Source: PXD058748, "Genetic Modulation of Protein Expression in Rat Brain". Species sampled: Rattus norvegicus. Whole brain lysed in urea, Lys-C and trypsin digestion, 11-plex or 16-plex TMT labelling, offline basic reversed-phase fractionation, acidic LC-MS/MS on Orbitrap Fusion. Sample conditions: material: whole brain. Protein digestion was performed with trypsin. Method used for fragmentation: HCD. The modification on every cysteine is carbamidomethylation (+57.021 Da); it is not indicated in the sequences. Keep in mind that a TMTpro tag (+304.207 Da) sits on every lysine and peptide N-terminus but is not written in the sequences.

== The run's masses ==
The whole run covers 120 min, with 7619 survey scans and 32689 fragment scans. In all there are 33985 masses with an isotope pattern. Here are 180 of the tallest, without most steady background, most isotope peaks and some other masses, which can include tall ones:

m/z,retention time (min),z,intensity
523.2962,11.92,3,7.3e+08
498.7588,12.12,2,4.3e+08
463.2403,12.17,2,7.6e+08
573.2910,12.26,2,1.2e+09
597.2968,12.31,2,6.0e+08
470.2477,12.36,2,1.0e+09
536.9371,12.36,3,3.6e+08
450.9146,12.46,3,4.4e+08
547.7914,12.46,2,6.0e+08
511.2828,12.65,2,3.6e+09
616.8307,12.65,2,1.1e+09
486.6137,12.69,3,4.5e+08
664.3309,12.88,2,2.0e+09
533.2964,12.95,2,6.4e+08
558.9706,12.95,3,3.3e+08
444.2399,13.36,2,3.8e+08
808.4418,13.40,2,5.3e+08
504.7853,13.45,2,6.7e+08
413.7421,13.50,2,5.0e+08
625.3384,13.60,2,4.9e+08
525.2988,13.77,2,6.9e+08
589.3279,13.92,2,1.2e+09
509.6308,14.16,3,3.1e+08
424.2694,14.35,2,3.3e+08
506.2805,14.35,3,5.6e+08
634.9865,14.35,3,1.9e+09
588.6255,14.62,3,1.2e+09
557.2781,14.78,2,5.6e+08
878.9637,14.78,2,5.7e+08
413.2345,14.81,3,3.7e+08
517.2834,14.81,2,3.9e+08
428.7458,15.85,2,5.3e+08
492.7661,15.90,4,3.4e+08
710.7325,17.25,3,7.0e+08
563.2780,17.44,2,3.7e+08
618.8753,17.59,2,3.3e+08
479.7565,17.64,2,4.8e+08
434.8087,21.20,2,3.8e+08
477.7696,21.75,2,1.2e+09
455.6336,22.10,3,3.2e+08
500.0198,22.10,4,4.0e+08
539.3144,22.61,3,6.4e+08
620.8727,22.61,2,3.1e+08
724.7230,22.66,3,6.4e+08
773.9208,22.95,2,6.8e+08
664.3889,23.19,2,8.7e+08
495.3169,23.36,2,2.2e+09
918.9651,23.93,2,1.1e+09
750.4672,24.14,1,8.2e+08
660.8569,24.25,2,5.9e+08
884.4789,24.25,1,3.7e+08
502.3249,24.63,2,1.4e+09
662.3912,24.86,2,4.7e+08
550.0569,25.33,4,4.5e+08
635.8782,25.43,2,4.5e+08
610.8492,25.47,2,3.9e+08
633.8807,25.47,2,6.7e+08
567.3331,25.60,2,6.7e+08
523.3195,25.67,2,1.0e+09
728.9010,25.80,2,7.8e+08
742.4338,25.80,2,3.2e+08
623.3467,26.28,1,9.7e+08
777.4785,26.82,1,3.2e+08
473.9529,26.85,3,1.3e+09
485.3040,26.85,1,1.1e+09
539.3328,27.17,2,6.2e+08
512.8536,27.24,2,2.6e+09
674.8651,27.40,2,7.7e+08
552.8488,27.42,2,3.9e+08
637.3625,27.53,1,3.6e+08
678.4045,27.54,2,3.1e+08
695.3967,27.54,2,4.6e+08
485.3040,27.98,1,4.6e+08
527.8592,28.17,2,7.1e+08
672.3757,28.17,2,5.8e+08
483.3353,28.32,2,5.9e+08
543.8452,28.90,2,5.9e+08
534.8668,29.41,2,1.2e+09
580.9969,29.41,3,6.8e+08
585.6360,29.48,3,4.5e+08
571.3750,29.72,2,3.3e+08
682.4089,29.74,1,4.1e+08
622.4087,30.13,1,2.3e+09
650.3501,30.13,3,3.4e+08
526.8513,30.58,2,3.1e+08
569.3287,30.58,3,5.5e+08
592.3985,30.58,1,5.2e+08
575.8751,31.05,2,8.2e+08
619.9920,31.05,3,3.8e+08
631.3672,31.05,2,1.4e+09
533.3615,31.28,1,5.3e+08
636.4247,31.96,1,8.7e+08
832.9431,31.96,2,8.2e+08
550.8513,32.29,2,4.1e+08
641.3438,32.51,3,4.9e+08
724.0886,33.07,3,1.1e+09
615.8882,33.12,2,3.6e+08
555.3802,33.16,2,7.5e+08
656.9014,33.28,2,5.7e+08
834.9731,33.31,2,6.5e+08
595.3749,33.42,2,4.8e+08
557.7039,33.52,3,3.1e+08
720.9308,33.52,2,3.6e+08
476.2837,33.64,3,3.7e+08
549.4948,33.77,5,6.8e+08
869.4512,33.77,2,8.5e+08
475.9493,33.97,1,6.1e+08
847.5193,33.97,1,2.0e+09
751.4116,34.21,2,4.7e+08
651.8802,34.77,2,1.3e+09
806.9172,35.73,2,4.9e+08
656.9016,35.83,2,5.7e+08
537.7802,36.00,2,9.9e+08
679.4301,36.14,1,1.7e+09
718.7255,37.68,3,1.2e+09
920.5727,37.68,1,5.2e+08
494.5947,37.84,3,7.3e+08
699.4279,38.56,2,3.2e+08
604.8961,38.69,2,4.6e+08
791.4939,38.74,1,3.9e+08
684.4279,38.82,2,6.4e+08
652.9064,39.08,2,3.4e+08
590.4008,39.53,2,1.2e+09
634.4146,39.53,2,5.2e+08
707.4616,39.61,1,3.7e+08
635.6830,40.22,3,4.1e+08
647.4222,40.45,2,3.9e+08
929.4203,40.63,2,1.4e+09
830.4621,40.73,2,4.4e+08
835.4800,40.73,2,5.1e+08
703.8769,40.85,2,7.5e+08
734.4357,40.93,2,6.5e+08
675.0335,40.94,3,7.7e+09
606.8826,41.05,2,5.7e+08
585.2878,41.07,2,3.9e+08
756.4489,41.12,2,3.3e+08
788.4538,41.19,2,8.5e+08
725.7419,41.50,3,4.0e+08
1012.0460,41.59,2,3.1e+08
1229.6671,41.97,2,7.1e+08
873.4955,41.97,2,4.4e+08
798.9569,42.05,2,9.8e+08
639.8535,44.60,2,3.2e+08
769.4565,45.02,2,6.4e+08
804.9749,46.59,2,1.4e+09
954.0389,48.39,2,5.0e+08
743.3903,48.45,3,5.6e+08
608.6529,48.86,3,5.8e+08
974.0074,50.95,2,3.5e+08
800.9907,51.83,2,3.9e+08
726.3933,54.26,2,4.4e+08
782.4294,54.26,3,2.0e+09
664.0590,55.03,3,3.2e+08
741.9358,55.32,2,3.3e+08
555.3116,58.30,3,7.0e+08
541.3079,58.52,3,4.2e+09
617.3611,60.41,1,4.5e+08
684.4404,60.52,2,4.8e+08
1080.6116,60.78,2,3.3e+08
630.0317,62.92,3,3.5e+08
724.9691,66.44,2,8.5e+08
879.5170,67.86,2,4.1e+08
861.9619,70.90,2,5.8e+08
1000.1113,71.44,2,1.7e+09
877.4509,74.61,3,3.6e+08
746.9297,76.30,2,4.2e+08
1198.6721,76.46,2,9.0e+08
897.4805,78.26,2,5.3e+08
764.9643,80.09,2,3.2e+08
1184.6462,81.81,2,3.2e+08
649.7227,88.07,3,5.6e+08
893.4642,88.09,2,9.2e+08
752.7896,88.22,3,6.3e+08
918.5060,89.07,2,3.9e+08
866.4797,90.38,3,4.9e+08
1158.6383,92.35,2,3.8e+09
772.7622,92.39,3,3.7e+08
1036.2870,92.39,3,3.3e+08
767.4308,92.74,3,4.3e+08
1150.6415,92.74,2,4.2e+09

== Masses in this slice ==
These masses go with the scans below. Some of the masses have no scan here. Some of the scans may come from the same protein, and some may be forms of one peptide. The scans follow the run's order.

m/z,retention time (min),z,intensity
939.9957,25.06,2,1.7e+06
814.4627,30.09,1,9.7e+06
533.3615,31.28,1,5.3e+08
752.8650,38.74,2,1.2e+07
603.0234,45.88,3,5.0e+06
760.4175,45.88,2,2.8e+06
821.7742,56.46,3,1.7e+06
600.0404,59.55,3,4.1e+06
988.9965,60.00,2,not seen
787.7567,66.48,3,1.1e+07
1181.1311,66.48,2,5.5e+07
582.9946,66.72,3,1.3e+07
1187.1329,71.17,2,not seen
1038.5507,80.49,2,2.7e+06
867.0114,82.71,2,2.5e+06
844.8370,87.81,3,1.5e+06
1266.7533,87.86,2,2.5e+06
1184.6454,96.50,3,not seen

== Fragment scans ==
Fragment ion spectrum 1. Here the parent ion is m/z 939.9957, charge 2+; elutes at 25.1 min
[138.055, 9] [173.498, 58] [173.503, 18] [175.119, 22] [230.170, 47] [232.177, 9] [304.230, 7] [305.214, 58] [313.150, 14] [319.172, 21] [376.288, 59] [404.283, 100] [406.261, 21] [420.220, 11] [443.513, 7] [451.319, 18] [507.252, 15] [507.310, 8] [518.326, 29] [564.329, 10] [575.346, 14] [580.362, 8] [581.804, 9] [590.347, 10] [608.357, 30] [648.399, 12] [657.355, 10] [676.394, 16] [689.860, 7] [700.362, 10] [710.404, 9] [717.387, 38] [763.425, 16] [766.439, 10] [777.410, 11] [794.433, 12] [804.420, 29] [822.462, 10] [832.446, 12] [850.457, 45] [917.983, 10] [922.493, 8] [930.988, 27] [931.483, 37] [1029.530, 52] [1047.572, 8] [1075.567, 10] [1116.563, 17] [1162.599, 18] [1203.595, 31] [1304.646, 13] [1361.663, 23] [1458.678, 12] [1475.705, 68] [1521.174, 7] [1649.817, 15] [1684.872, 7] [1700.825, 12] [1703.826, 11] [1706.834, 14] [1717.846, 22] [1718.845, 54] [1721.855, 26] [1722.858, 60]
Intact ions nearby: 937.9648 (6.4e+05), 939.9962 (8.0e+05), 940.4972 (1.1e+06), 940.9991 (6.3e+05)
Interpreted peaks: 175.119: y_1; 319.172: y_3; 420.220: y_4; 507.252: y_5; 717.387: y_7; 804.420: y_8; 1029.530: y_10; 1116.563: y_11; 1203.595: y_12; 1304.646: y_13; 1361.663: y_14; 1475.705: y_15; 404.283: b_1; 518.326: b_2; 575.346: b_3; 676.394: b_4; 763.425: b_5; 850.457: b_6; 1075.567: b_8; 1162.599: b_9; 700.362: y_7-NH3; 1458.678: y_15-NH3; 832.446: b_6-H2O; 376.288: a_1; 648.399: a_4; 822.462: a_6; 1047.572: a_8; 930.988: precursor-H2O^2; 931.483: precursor-NH3^2; 313.150: internal-SPQ; 305.214: whole tag
Best candidate: VNGTSSPQSPLSTSGR
Match confidence: 99%

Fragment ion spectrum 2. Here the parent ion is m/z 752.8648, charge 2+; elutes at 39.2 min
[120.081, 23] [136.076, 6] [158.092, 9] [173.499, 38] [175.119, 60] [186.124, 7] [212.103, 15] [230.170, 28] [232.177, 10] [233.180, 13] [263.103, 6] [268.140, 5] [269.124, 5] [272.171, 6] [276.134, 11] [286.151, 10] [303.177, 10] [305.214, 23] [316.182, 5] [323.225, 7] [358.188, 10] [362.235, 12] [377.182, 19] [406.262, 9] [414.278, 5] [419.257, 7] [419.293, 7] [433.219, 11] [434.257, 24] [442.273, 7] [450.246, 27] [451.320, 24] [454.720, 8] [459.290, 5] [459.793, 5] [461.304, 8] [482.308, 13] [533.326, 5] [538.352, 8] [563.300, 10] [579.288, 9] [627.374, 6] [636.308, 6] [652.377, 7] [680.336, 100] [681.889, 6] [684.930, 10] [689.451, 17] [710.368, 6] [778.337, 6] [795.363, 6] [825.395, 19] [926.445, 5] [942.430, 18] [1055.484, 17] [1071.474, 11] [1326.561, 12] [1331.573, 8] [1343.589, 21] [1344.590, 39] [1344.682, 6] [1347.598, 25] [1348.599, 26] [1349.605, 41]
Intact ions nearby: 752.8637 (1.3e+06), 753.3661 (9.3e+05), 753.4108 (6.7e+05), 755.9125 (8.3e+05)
Interpreted peaks: 175.119: y_1; 303.177: y_2; 450.246: y_3; 579.288: y_4; 680.336: y_5; 795.363: y_6; 942.430: y_7; 1071.474: y_8; 434.257: b_1; 563.300: b_2; 710.368: b_3; 825.395: b_4; 926.445: b_5; 1055.484: b_6; 158.092: y_1-NH3; 286.151: y_2-NH3; 433.219: y_3-NH3; 778.337: y_6-NH3; 406.262: a_1; 263.103: internal-FD; 276.134: internal-FQ; 120.081: imm(F); 305.214: whole tag
Best candidate: EEFDTEFQR
Match confidence: 99%

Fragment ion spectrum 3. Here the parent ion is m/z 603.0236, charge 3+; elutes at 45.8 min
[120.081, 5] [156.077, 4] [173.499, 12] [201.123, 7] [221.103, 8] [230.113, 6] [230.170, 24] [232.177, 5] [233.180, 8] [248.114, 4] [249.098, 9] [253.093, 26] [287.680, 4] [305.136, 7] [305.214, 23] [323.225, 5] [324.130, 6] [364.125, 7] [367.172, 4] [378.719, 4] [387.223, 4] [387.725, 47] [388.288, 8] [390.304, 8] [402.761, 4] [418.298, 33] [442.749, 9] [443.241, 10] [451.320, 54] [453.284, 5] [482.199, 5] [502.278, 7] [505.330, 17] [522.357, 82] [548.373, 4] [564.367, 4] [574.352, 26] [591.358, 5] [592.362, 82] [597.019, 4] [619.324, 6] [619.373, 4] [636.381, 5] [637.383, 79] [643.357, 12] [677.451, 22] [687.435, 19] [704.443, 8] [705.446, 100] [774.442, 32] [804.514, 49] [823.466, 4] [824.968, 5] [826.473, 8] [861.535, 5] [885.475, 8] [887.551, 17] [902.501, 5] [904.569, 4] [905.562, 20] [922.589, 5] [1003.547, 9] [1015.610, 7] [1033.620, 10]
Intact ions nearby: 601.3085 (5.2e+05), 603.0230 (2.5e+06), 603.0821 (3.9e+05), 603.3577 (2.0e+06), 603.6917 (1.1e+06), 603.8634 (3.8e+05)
Interpreted peaks: 451.320: y_1; 522.357: y_2; 637.383: y_3; 774.442: y_4; 387.725: y_4^2; 902.501: y_5; 1003.547: y_6; 502.278: y_6^2; 418.298: b_1; 505.330: b_2; 592.362: b_3; 705.446: b_4; 804.514: b_5; 905.562: b_6; 1033.620: b_7; 643.357: b_9^2; 619.373: y_3-H2O; 378.719: y_4-H2O^2; 885.475: y_5-NH3; 442.749: y_5-H2O^2; 443.241: y_5-NH3^2; 574.352: b_3-H2O; 687.435: b_4-H2O; 887.551: b_6-H2O; 1015.610: b_7-H2O; 390.304: a_1; 564.367: a_3; 677.451: a_4; 597.019: precursor-H2O^3; 201.123: internal-SL; 230.113: internal-TQ; 253.093: internal-HD; 324.130: internal-HDA; 367.172: internal-TQH; 387.223: internal-SSLV; 482.199: internal-TQHD; 305.214: whole tag
Best candidate: LSSLVTQHDAK
Match confidence: 99%

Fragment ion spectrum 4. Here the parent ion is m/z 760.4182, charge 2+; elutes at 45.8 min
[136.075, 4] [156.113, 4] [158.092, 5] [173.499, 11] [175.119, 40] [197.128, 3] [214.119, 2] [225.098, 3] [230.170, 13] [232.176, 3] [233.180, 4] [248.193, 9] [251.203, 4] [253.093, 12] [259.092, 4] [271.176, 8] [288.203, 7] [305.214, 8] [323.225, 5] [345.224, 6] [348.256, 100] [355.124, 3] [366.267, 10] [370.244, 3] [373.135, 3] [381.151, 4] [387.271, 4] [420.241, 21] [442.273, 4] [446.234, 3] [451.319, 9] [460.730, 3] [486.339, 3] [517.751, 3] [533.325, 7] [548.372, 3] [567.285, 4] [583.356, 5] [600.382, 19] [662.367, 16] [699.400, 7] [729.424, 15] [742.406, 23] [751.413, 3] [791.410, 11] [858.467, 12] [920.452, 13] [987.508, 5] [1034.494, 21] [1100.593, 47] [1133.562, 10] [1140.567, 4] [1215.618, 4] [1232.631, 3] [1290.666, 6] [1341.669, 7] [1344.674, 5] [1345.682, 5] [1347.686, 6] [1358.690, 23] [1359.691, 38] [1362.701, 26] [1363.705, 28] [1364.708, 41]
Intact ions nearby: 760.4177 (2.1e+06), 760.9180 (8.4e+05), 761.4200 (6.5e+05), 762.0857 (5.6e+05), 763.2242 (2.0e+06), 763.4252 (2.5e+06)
Interpreted peaks: 175.119: y_1; 288.203: y_2; 387.271: y_3; 486.339: y_4; 600.382: y_5; 729.424: y_6; 858.467: y_7; 987.508: y_8; 1100.593: y_9; 420.241: b_1; 533.325: b_2; 662.367: b_3; 791.410: b_4; 920.452: b_5; 1034.494: b_6; 1133.562: b_7; 1232.631: b_8; 158.092: y_1-NH3; 271.176: y_2-NH3; 370.244: y_3-NH3; 583.356: y_5-NH3; 751.413: precursor-H2O^2; 355.124: internal-EEN-H2O; 373.135: internal-EEN; 305.214: whole tag
Best candidate: DLEEENVVLR
Match confidence: 99%

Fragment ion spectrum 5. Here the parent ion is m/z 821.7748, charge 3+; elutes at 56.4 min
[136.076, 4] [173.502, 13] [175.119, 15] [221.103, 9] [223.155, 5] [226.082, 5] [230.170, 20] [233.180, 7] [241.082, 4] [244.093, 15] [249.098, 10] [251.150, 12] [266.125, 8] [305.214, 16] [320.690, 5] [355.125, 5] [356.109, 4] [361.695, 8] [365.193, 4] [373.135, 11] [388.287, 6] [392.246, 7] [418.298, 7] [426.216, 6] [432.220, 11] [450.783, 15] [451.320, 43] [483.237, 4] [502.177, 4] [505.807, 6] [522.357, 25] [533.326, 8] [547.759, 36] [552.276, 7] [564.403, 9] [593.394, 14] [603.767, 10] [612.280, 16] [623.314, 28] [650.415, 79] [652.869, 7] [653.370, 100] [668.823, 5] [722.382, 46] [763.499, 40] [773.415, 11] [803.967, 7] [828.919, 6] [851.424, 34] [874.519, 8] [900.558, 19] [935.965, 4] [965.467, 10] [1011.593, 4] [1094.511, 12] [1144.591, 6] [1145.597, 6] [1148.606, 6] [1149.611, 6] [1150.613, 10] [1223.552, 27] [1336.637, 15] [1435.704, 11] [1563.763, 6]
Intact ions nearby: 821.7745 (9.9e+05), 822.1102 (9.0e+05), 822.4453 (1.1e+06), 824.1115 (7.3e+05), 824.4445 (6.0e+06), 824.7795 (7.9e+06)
Interpreted peaks: 451.320: y_1; 522.357: y_2; 593.394: y_3; 650.415: y_4; 763.499: y_5; 900.558: y_6; 450.783: y_6^2; 392.246: b_1; 552.276: b_2; 623.314: b_3; 722.382: b_4; 851.424: b_5; 965.467: b_6; 1094.511: b_7; 1223.552: b_8; 1336.637: b_9; 1435.704: b_10; 1563.763: b_11; 935.965: b_14^2; 1011.593: y_7-NH3; 223.155: internal-HL-CO; 226.082: internal-EN-H2O; 244.093: internal-EN; 251.150: internal-HL; 266.125: internal-QH; 355.125: internal-ENE-H2O; 365.193: internal-VQH; 373.135: internal-ENE; 502.177: internal-ENEE; 305.214: whole tag
Best candidate: SCAVENEELVQHLGAAK
Match confidence: 99%

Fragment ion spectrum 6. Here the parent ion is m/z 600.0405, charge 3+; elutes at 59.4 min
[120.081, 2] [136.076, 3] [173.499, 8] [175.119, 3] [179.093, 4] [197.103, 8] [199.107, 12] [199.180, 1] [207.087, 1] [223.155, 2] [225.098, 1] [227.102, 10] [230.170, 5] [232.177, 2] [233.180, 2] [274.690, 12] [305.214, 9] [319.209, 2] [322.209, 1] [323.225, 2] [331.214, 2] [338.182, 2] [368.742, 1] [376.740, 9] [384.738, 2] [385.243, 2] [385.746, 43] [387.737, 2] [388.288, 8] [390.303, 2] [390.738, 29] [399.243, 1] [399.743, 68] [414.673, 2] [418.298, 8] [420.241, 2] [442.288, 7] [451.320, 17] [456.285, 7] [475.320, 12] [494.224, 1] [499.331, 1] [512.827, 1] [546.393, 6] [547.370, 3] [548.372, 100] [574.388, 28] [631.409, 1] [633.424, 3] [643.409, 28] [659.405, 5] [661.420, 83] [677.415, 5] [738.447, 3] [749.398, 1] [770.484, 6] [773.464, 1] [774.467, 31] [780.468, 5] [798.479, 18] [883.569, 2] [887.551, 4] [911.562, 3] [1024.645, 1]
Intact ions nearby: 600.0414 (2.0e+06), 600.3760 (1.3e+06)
Interpreted peaks: 451.320: y_1; 548.372: y_2; 274.690: y_2^2; 677.415: y_3; 774.467: y_4; 387.737: y_4^2; 887.551: y_5; 418.298: b_1; 475.320: b_2; 574.388: b_3; 661.420: b_4; 798.479: b_5; 399.743: b_5^2; 911.562: b_6; 456.285: b_6^2; 1024.645: b_7; 512.827: b_7^2; 659.405: y_3-H2O; 643.409: b_4-H2O; 780.468: b_5-H2O; 390.738: b_5-H2O^2; 390.303: a_1; 546.393: a_3; 633.424: a_4; 770.484: a_5; 883.569: a_6; 197.103: internal-SH-CO; 199.107: internal-PE-CO; 207.087: internal-SH-H2O; 225.098: internal-SH; 227.102: internal-PE; 338.182: internal-SHI; 305.214: whole tag
Best candidate: LGVSHIIPEPK
Match confidence: 99%

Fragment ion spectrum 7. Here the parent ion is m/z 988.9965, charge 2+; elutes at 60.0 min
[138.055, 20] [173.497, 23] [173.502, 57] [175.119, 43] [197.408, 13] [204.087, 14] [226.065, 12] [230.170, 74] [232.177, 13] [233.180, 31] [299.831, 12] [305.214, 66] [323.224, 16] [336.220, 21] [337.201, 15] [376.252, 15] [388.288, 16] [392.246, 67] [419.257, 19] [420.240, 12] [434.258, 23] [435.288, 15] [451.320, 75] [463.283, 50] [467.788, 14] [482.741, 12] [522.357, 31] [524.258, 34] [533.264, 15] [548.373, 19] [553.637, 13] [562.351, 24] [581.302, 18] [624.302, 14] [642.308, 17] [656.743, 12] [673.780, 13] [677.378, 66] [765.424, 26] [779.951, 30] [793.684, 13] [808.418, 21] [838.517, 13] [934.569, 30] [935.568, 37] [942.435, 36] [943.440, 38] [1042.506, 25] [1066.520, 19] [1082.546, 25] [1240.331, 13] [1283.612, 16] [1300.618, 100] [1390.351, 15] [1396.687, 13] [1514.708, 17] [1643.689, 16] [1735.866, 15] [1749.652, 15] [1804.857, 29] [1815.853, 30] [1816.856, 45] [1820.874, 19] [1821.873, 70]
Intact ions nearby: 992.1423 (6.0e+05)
Interpreted peaks: 175.119: y_1; 581.302: y_5; 765.424: y_7; 1082.546: y_10; 1300.618: y_12; 1514.708: y_14; 392.246: b_1; 463.283: b_2; 562.351: b_3; 677.378: b_4; 808.418: b_5; 1283.612: b_10; 1396.687: b_11; 533.264: y_10-NH3^2; 435.288: a_2; 305.214: whole tag
Best candidate: SAVDMSSTEALYAATR
Match confidence: 99%

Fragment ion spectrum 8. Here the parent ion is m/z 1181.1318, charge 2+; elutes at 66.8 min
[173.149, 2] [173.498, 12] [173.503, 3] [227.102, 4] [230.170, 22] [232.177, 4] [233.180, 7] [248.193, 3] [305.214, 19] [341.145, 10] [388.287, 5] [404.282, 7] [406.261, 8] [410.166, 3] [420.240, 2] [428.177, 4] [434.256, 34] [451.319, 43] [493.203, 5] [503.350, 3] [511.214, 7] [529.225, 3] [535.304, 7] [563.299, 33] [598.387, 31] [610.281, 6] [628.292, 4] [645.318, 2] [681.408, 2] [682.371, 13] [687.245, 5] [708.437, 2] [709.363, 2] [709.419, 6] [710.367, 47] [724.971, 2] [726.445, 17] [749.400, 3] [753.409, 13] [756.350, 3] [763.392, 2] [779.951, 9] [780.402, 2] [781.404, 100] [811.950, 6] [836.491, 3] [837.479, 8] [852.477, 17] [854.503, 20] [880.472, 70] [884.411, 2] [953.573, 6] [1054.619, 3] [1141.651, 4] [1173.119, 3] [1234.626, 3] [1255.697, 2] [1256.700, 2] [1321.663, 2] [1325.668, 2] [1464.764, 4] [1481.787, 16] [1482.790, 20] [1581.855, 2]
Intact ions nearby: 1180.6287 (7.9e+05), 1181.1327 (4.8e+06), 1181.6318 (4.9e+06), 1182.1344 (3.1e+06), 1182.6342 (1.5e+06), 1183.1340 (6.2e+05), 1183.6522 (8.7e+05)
Interpreted peaks: 451.319: y_1; 598.387: y_2; 726.445: y_3; 854.503: y_4; 953.573: y_5; 1054.619: y_6; 1141.651: y_7; 1255.697: y_8; 1481.787: y_10; 434.256: b_1; 563.299: b_2; 710.367: b_3; 781.404: b_4; 880.472: b_5; 708.437: y_3-H2O; 709.419: y_3-NH3; 836.491: y_4-H2O; 837.479: y_4-NH3; 1464.764: y_10-NH3; 763.392: b_4-H2O; 406.261: a_1; 535.304: a_2; 682.371: a_3; 753.409: a_4; 852.477: a_5; 227.102: internal-PE; 341.145: internal-PEN; 428.177: internal-PENS; 529.225: internal-PENST; 628.292: internal-PENSTV; 305.214: whole tag; 1256.700: y_8 M+1; 1482.790: y_10 M+1
Best candidate: EEFAVPENSTVQQFK
Match confidence: 99%

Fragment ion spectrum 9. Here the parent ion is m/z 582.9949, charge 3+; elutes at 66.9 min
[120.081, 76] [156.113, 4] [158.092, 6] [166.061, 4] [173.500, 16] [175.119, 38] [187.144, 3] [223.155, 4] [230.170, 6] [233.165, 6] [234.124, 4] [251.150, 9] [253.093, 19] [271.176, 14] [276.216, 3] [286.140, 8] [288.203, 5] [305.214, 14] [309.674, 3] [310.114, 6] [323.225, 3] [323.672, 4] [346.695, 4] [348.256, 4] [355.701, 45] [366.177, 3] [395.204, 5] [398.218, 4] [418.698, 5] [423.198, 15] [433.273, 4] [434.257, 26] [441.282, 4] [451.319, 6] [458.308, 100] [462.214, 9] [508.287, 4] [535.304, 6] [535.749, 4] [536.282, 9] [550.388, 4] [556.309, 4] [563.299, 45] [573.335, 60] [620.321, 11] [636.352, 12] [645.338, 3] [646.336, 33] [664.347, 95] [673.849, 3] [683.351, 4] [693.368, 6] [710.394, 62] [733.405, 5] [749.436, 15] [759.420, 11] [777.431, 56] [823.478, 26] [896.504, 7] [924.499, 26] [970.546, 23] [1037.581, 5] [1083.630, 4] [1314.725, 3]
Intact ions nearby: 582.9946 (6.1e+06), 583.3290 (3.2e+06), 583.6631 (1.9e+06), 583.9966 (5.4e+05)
Interpreted peaks: 175.119: y_1; 288.203: y_2; 458.308: y_4; 573.335: y_5; 710.394: y_6; 355.701: y_6^2; 823.478: y_7; 970.546: y_8; 1083.630: y_9; 434.257: b_1; 563.299: b_2; 664.347: b_3; 777.431: b_4; 924.499: b_5; 1037.581: b_6; 645.338: b_8^2; 673.849: b_9^2; 158.092: y_1-NH3; 271.176: y_2-NH3; 441.282: y_4-NH3; 556.309: y_5-NH3; 693.368: y_6-NH3; 346.695: y_6-H2O^2; 646.336: b_3-H2O; 759.420: b_4-H2O; 535.304: a_2; 636.352: a_3; 749.436: a_4; 896.504: a_5; 223.155: internal-LH-CO; 251.150: internal-LH; 253.093: internal-HD; 286.140: internal-DGL; 310.114: internal-HDG; 366.177: internal-LHD; 398.218: internal-FLH; 423.198: internal-LHDG; 120.081: imm(F); 305.214: whole tag
Best candidate: EETIFLHDGLIR
Match confidence: 99%

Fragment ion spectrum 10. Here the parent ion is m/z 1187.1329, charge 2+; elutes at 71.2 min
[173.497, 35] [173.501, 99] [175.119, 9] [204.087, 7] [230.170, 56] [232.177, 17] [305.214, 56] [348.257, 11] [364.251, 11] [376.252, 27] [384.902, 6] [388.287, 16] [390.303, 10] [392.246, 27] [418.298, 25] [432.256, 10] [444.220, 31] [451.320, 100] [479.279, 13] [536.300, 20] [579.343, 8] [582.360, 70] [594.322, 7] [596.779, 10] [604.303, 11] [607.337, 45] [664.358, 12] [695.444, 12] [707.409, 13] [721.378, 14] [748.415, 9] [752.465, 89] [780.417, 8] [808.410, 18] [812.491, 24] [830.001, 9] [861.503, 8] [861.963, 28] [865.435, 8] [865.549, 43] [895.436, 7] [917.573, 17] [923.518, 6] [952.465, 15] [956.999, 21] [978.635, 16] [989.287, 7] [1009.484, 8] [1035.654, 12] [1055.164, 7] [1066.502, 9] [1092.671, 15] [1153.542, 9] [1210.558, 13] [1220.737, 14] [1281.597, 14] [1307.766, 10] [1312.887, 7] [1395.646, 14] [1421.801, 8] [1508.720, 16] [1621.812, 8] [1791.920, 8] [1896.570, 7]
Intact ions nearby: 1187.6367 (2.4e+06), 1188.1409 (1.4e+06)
Interpreted peaks: 451.320: y_1; 582.360: y_2; 695.444: y_3; 752.465: y_4; 865.549: y_5; 978.635: y_6; 1035.654: y_7; 1092.671: y_8; 1220.737: y_10; 1307.766: y_11; 1421.801: y_13; 392.246: b_1; 479.279: b_2; 536.300: b_3; 607.337: b_4; 664.358: b_5; 721.378: b_6; 808.410: b_7; 865.435: b_8; 952.465: b_9; 1009.484: b_10; 1066.502: b_11; 1153.542: b_12; 1210.558: b_13; 1281.597: b_14; 1395.646: b_16; 1508.720: b_17; 1621.812: b_18; 1791.920: b_20; 364.251: a_1; 579.343: a_4; 780.417: a_7; 305.214: whole tag
Best candidate: SSGAGGSGSGGSGAGGLIGLMK
Match confidence: 99%

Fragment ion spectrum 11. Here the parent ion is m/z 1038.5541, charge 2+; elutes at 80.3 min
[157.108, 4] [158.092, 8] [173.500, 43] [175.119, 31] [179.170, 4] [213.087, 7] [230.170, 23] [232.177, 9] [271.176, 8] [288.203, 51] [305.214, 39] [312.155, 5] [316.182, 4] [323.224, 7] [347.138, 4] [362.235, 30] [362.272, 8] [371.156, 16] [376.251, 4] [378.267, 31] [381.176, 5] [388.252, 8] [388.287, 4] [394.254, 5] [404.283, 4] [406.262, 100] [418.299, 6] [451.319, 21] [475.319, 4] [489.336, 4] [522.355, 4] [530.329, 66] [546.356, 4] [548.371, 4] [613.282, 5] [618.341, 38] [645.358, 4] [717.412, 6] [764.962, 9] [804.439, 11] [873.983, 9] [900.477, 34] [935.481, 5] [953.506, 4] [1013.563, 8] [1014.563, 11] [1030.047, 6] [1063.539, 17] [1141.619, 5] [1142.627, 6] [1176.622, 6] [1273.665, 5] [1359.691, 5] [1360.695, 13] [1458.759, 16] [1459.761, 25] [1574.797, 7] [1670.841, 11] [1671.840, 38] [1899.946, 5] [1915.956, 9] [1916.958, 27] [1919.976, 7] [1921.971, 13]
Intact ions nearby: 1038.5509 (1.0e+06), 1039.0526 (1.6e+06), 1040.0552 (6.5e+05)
Interpreted peaks: 175.119: y_1; 288.203: y_2; 530.329: y_4; 645.358: y_5; 900.477: y_8; 1013.563: y_9; 1141.619: y_10; 1359.691: y_12; 1458.759: y_13; 1670.841: y_15; 406.262: b_1; 618.341: b_3; 717.412: b_4; 804.439: b_5; 935.481: b_6; 1063.539: b_7; 1176.622: b_8; 1273.665: b_9; 1360.695: b_10; 157.108: y_1-H2O; 158.092: y_1-NH3; 271.176: y_2-NH3; 378.267: a_1; 475.319: a_2; 213.087: internal-PD; 312.155: internal-PDV; 347.138: internal-SMQ; 371.156: internal-PSAD; 613.282: internal-PSADLE; 305.214: whole tag; 1142.627: y_10 M+1; 1459.761: y_13 M+1
Best candidate: TPDVSMQLPSADLELR
Match confidence: 99%

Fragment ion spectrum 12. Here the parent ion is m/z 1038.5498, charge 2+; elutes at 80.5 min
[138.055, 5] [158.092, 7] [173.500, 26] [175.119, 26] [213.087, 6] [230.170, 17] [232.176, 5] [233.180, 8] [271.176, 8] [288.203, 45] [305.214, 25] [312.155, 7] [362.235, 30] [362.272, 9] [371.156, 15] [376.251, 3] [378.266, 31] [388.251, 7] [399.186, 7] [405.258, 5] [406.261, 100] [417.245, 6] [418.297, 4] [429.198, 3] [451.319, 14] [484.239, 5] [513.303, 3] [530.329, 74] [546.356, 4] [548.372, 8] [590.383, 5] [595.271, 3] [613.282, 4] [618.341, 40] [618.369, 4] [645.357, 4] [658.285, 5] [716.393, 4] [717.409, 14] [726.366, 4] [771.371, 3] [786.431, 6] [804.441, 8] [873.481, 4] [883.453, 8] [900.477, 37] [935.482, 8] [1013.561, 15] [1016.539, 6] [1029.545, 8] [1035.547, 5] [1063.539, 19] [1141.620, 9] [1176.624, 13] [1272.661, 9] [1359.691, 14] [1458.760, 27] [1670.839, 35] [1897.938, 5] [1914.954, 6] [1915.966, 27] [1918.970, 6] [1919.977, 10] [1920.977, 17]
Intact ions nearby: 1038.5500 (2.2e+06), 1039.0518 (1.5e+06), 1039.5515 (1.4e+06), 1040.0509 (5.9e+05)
Same precursor as scan 11 and at about the same time. Recurring here: that scan's y_4, y_5, y_8, y_9, y_10, y_12, y_13 and y_15.
Interpreted peaks: 175.119: y_1; 288.203: y_2; 417.245: y_3; 530.329: y_4; 645.357: y_5; 716.393: y_6; 900.477: y_8; 1013.561: y_9; 1141.620: y_10; 1272.661: y_11; 1359.691: y_12; 1458.760: y_13; 1670.839: y_15; 406.261: b_1; 618.341: b_3; 717.409: b_4; 804.441: b_5; 935.482: b_6; 1063.539: b_7; 1176.624: b_8; 158.092: y_1-NH3; 271.176: y_2-NH3; 513.303: y_4-NH3; 883.453: y_8-NH3; 786.431: b_5-H2O; 378.266: a_1; 1035.547: a_7; 1029.545: precursor-H2O^2; 213.087: internal-PD; 312.155: internal-PDV; 371.156: internal-PSAD; 399.186: internal-PDVS; 429.198: internal-ADLE; 484.239: internal-PSADL; 613.282: internal-PSADLE; 658.285: internal-PDVSMQ; 305.214: whole tag
Best candidate: TPDVSMQLPSADLELR
Match confidence: 99%

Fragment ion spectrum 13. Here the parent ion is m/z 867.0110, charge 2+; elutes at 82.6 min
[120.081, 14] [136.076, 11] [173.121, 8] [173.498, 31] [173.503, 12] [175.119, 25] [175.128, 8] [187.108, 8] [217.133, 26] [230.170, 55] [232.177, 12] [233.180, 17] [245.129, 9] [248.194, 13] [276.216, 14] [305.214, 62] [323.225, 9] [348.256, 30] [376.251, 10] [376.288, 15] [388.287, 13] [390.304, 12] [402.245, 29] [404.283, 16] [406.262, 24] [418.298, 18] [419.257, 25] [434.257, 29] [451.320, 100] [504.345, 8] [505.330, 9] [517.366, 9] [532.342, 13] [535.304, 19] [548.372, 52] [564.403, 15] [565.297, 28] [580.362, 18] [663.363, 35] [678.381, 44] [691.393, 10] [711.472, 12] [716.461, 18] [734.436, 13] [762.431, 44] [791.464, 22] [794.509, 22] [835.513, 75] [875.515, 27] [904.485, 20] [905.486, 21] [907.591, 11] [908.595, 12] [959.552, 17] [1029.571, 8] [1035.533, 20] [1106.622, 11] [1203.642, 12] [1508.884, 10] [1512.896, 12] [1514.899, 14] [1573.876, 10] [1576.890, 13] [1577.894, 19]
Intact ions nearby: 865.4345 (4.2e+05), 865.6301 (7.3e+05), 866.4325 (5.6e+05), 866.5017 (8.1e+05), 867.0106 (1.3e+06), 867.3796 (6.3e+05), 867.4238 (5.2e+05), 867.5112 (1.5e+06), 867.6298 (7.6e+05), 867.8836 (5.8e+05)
Interpreted peaks: 451.320: y_1; 564.403: y_2; 711.472: y_3; 406.262: b_1; 535.304: b_2; 663.363: b_3; 762.431: b_4; 875.515: b_5; 794.509: y_4-CH4SO; 907.591: y_5-CH4SO; 734.436: a_4; 120.081: imm(F); 305.214: whole tag; 908.595: y_5-CH4SO M+1
Best candidate: TEQVIM[Oxidation]FLK
Match confidence: 99%

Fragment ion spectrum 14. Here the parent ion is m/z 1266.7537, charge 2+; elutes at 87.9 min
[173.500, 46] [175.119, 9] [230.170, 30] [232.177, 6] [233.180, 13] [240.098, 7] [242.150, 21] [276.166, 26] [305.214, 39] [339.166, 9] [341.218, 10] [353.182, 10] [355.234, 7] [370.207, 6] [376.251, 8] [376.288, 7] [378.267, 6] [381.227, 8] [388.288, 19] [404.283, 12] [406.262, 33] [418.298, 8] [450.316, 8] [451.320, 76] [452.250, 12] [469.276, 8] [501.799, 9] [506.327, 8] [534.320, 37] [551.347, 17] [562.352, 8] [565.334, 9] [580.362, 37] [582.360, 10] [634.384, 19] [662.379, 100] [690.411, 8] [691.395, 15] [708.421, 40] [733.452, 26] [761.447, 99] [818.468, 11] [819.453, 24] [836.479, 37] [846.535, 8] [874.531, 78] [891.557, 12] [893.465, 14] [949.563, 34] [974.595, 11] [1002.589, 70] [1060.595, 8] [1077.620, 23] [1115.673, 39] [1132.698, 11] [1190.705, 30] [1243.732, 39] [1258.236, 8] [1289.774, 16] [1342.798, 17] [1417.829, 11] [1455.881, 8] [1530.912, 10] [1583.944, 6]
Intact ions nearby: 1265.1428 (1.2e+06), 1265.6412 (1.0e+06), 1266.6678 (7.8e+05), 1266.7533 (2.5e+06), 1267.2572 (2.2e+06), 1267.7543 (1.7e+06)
Interpreted peaks: 451.320: y_1; 580.362: y_2; 708.421: y_3; 836.479: y_4; 949.563: y_5; 1077.620: y_6; 1190.705: y_7; 1289.774: y_8; 1417.829: y_9; 1530.912: y_10; 406.262: b_1; 534.320: b_2; 662.379: b_3; 761.447: b_4; 874.531: b_5; 1002.589: b_6; 1115.673: b_7; 1243.732: b_8; 1342.798: b_9; 1455.881: b_10; 1583.944: b_11; 562.352: y_2-H2O; 690.411: y_3-H2O; 691.395: y_3-NH3; 818.468: y_4-H2O; 819.453: y_4-NH3; 1060.595: y_6-NH3; 378.267: a_1; 506.327: a_2; 634.384: a_3; 733.452: a_4; 846.535: a_5; 974.595: a_6; 1258.236: precursor-NH3^2; 242.150: internal-LQ; 341.218: internal-QVL; 355.234: internal-LQL; 370.207: internal-QLQ; 469.276: internal-QQVL; 305.214: whole tag
Best candidate: TQQVLQLQVLQLQQEK
Match confidence: 99%

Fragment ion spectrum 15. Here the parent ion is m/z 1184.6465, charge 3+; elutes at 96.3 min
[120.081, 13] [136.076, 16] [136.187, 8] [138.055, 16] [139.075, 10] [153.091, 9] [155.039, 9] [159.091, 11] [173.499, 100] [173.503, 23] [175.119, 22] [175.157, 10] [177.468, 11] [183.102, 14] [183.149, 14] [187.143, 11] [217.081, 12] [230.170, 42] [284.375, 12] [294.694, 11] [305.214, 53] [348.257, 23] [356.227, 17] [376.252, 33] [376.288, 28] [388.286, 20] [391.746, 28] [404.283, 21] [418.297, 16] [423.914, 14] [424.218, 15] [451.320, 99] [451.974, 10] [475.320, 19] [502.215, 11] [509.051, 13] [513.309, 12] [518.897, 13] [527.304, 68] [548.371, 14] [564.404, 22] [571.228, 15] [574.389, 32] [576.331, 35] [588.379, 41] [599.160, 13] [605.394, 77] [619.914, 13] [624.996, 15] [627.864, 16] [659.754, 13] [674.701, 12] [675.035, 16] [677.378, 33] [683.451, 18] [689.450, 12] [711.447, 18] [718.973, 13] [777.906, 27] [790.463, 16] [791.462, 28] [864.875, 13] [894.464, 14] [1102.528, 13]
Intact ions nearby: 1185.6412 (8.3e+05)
Interpreted peaks: 451.320: y_1; 588.379: y_2; 294.694: y_2^2; 376.252: b_1; 475.320: b_2; 574.389: b_3; 711.447: b_4; 356.227: b_4^2; 391.746: b_5^2; 527.304: b_8^2; 683.451: y_3-H2O; 348.257: a_1; 305.214: whole tag
Best candidate: AVVHAVDGLSENGIQPLSSSEVDELIHK
Match confidence: 90%

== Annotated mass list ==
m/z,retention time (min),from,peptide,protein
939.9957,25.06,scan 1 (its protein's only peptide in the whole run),VNGTSSPQSPLSTSGR,Ppp1r13b (rests on one peptide)
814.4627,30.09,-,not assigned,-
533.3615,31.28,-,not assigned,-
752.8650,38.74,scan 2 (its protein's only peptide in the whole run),EEFDTEFQR,Selenoo (rests on one peptide)
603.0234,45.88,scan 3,LSSLVTQHDAK,Yars1
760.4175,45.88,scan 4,DLEEENVVLR,Trak1
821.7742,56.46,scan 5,SCAVENEELVQHLGAAK,Trak1
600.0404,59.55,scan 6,LGVSHIIPEPK,Hectd4
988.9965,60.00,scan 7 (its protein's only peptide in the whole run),SAVDMSSTEALYAATR,Qrsl1 (rests on one peptide)
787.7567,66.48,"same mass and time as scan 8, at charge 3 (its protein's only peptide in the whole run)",EEFAVPENSTVQQFK,Ubqln2 (rests on one peptide)
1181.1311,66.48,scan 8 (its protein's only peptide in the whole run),EEFAVPENSTVQQFK,Ubqln2 (rests on one peptide)
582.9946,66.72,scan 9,EETIFLHDGLIR,Hectd4
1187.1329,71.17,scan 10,SSGAGGSGSGGSGAGGLIGLMK,Cbl
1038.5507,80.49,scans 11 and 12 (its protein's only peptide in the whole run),TPDVSMQLPSADLELR,Ahnak2 (rests on one peptide)
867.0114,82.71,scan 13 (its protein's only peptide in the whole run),TEQVIM[Oxidation]FLK,Ppp6r2 (rests on one peptide)
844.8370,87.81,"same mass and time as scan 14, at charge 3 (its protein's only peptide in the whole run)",TQQVLQLQVLQLQQEK,Lzts1 (rests on one peptide)
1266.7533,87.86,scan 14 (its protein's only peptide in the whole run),TQQVLQLQVLQLQQEK,Lzts1 (rests on one peptide)
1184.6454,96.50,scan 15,AVVHAVDGLSENGIQPLSSSEVDELIHK,a variant or close relative of Palm

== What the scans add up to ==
- Scans 4 and 5: 2 peptides of Trafficking kinesin protein 1 (Trak1, A0A8I6AI05). These scans cover residues 247-256 and 328-344 of its 968 residues.
- Scans 6 and 9: 2 peptides of HECT domain E3 ubiquitin protein ligase 4 (Hectd4, A0A8I5ZZM0). These scans cover residues 109-120 and 721-731 of its 4506 residues.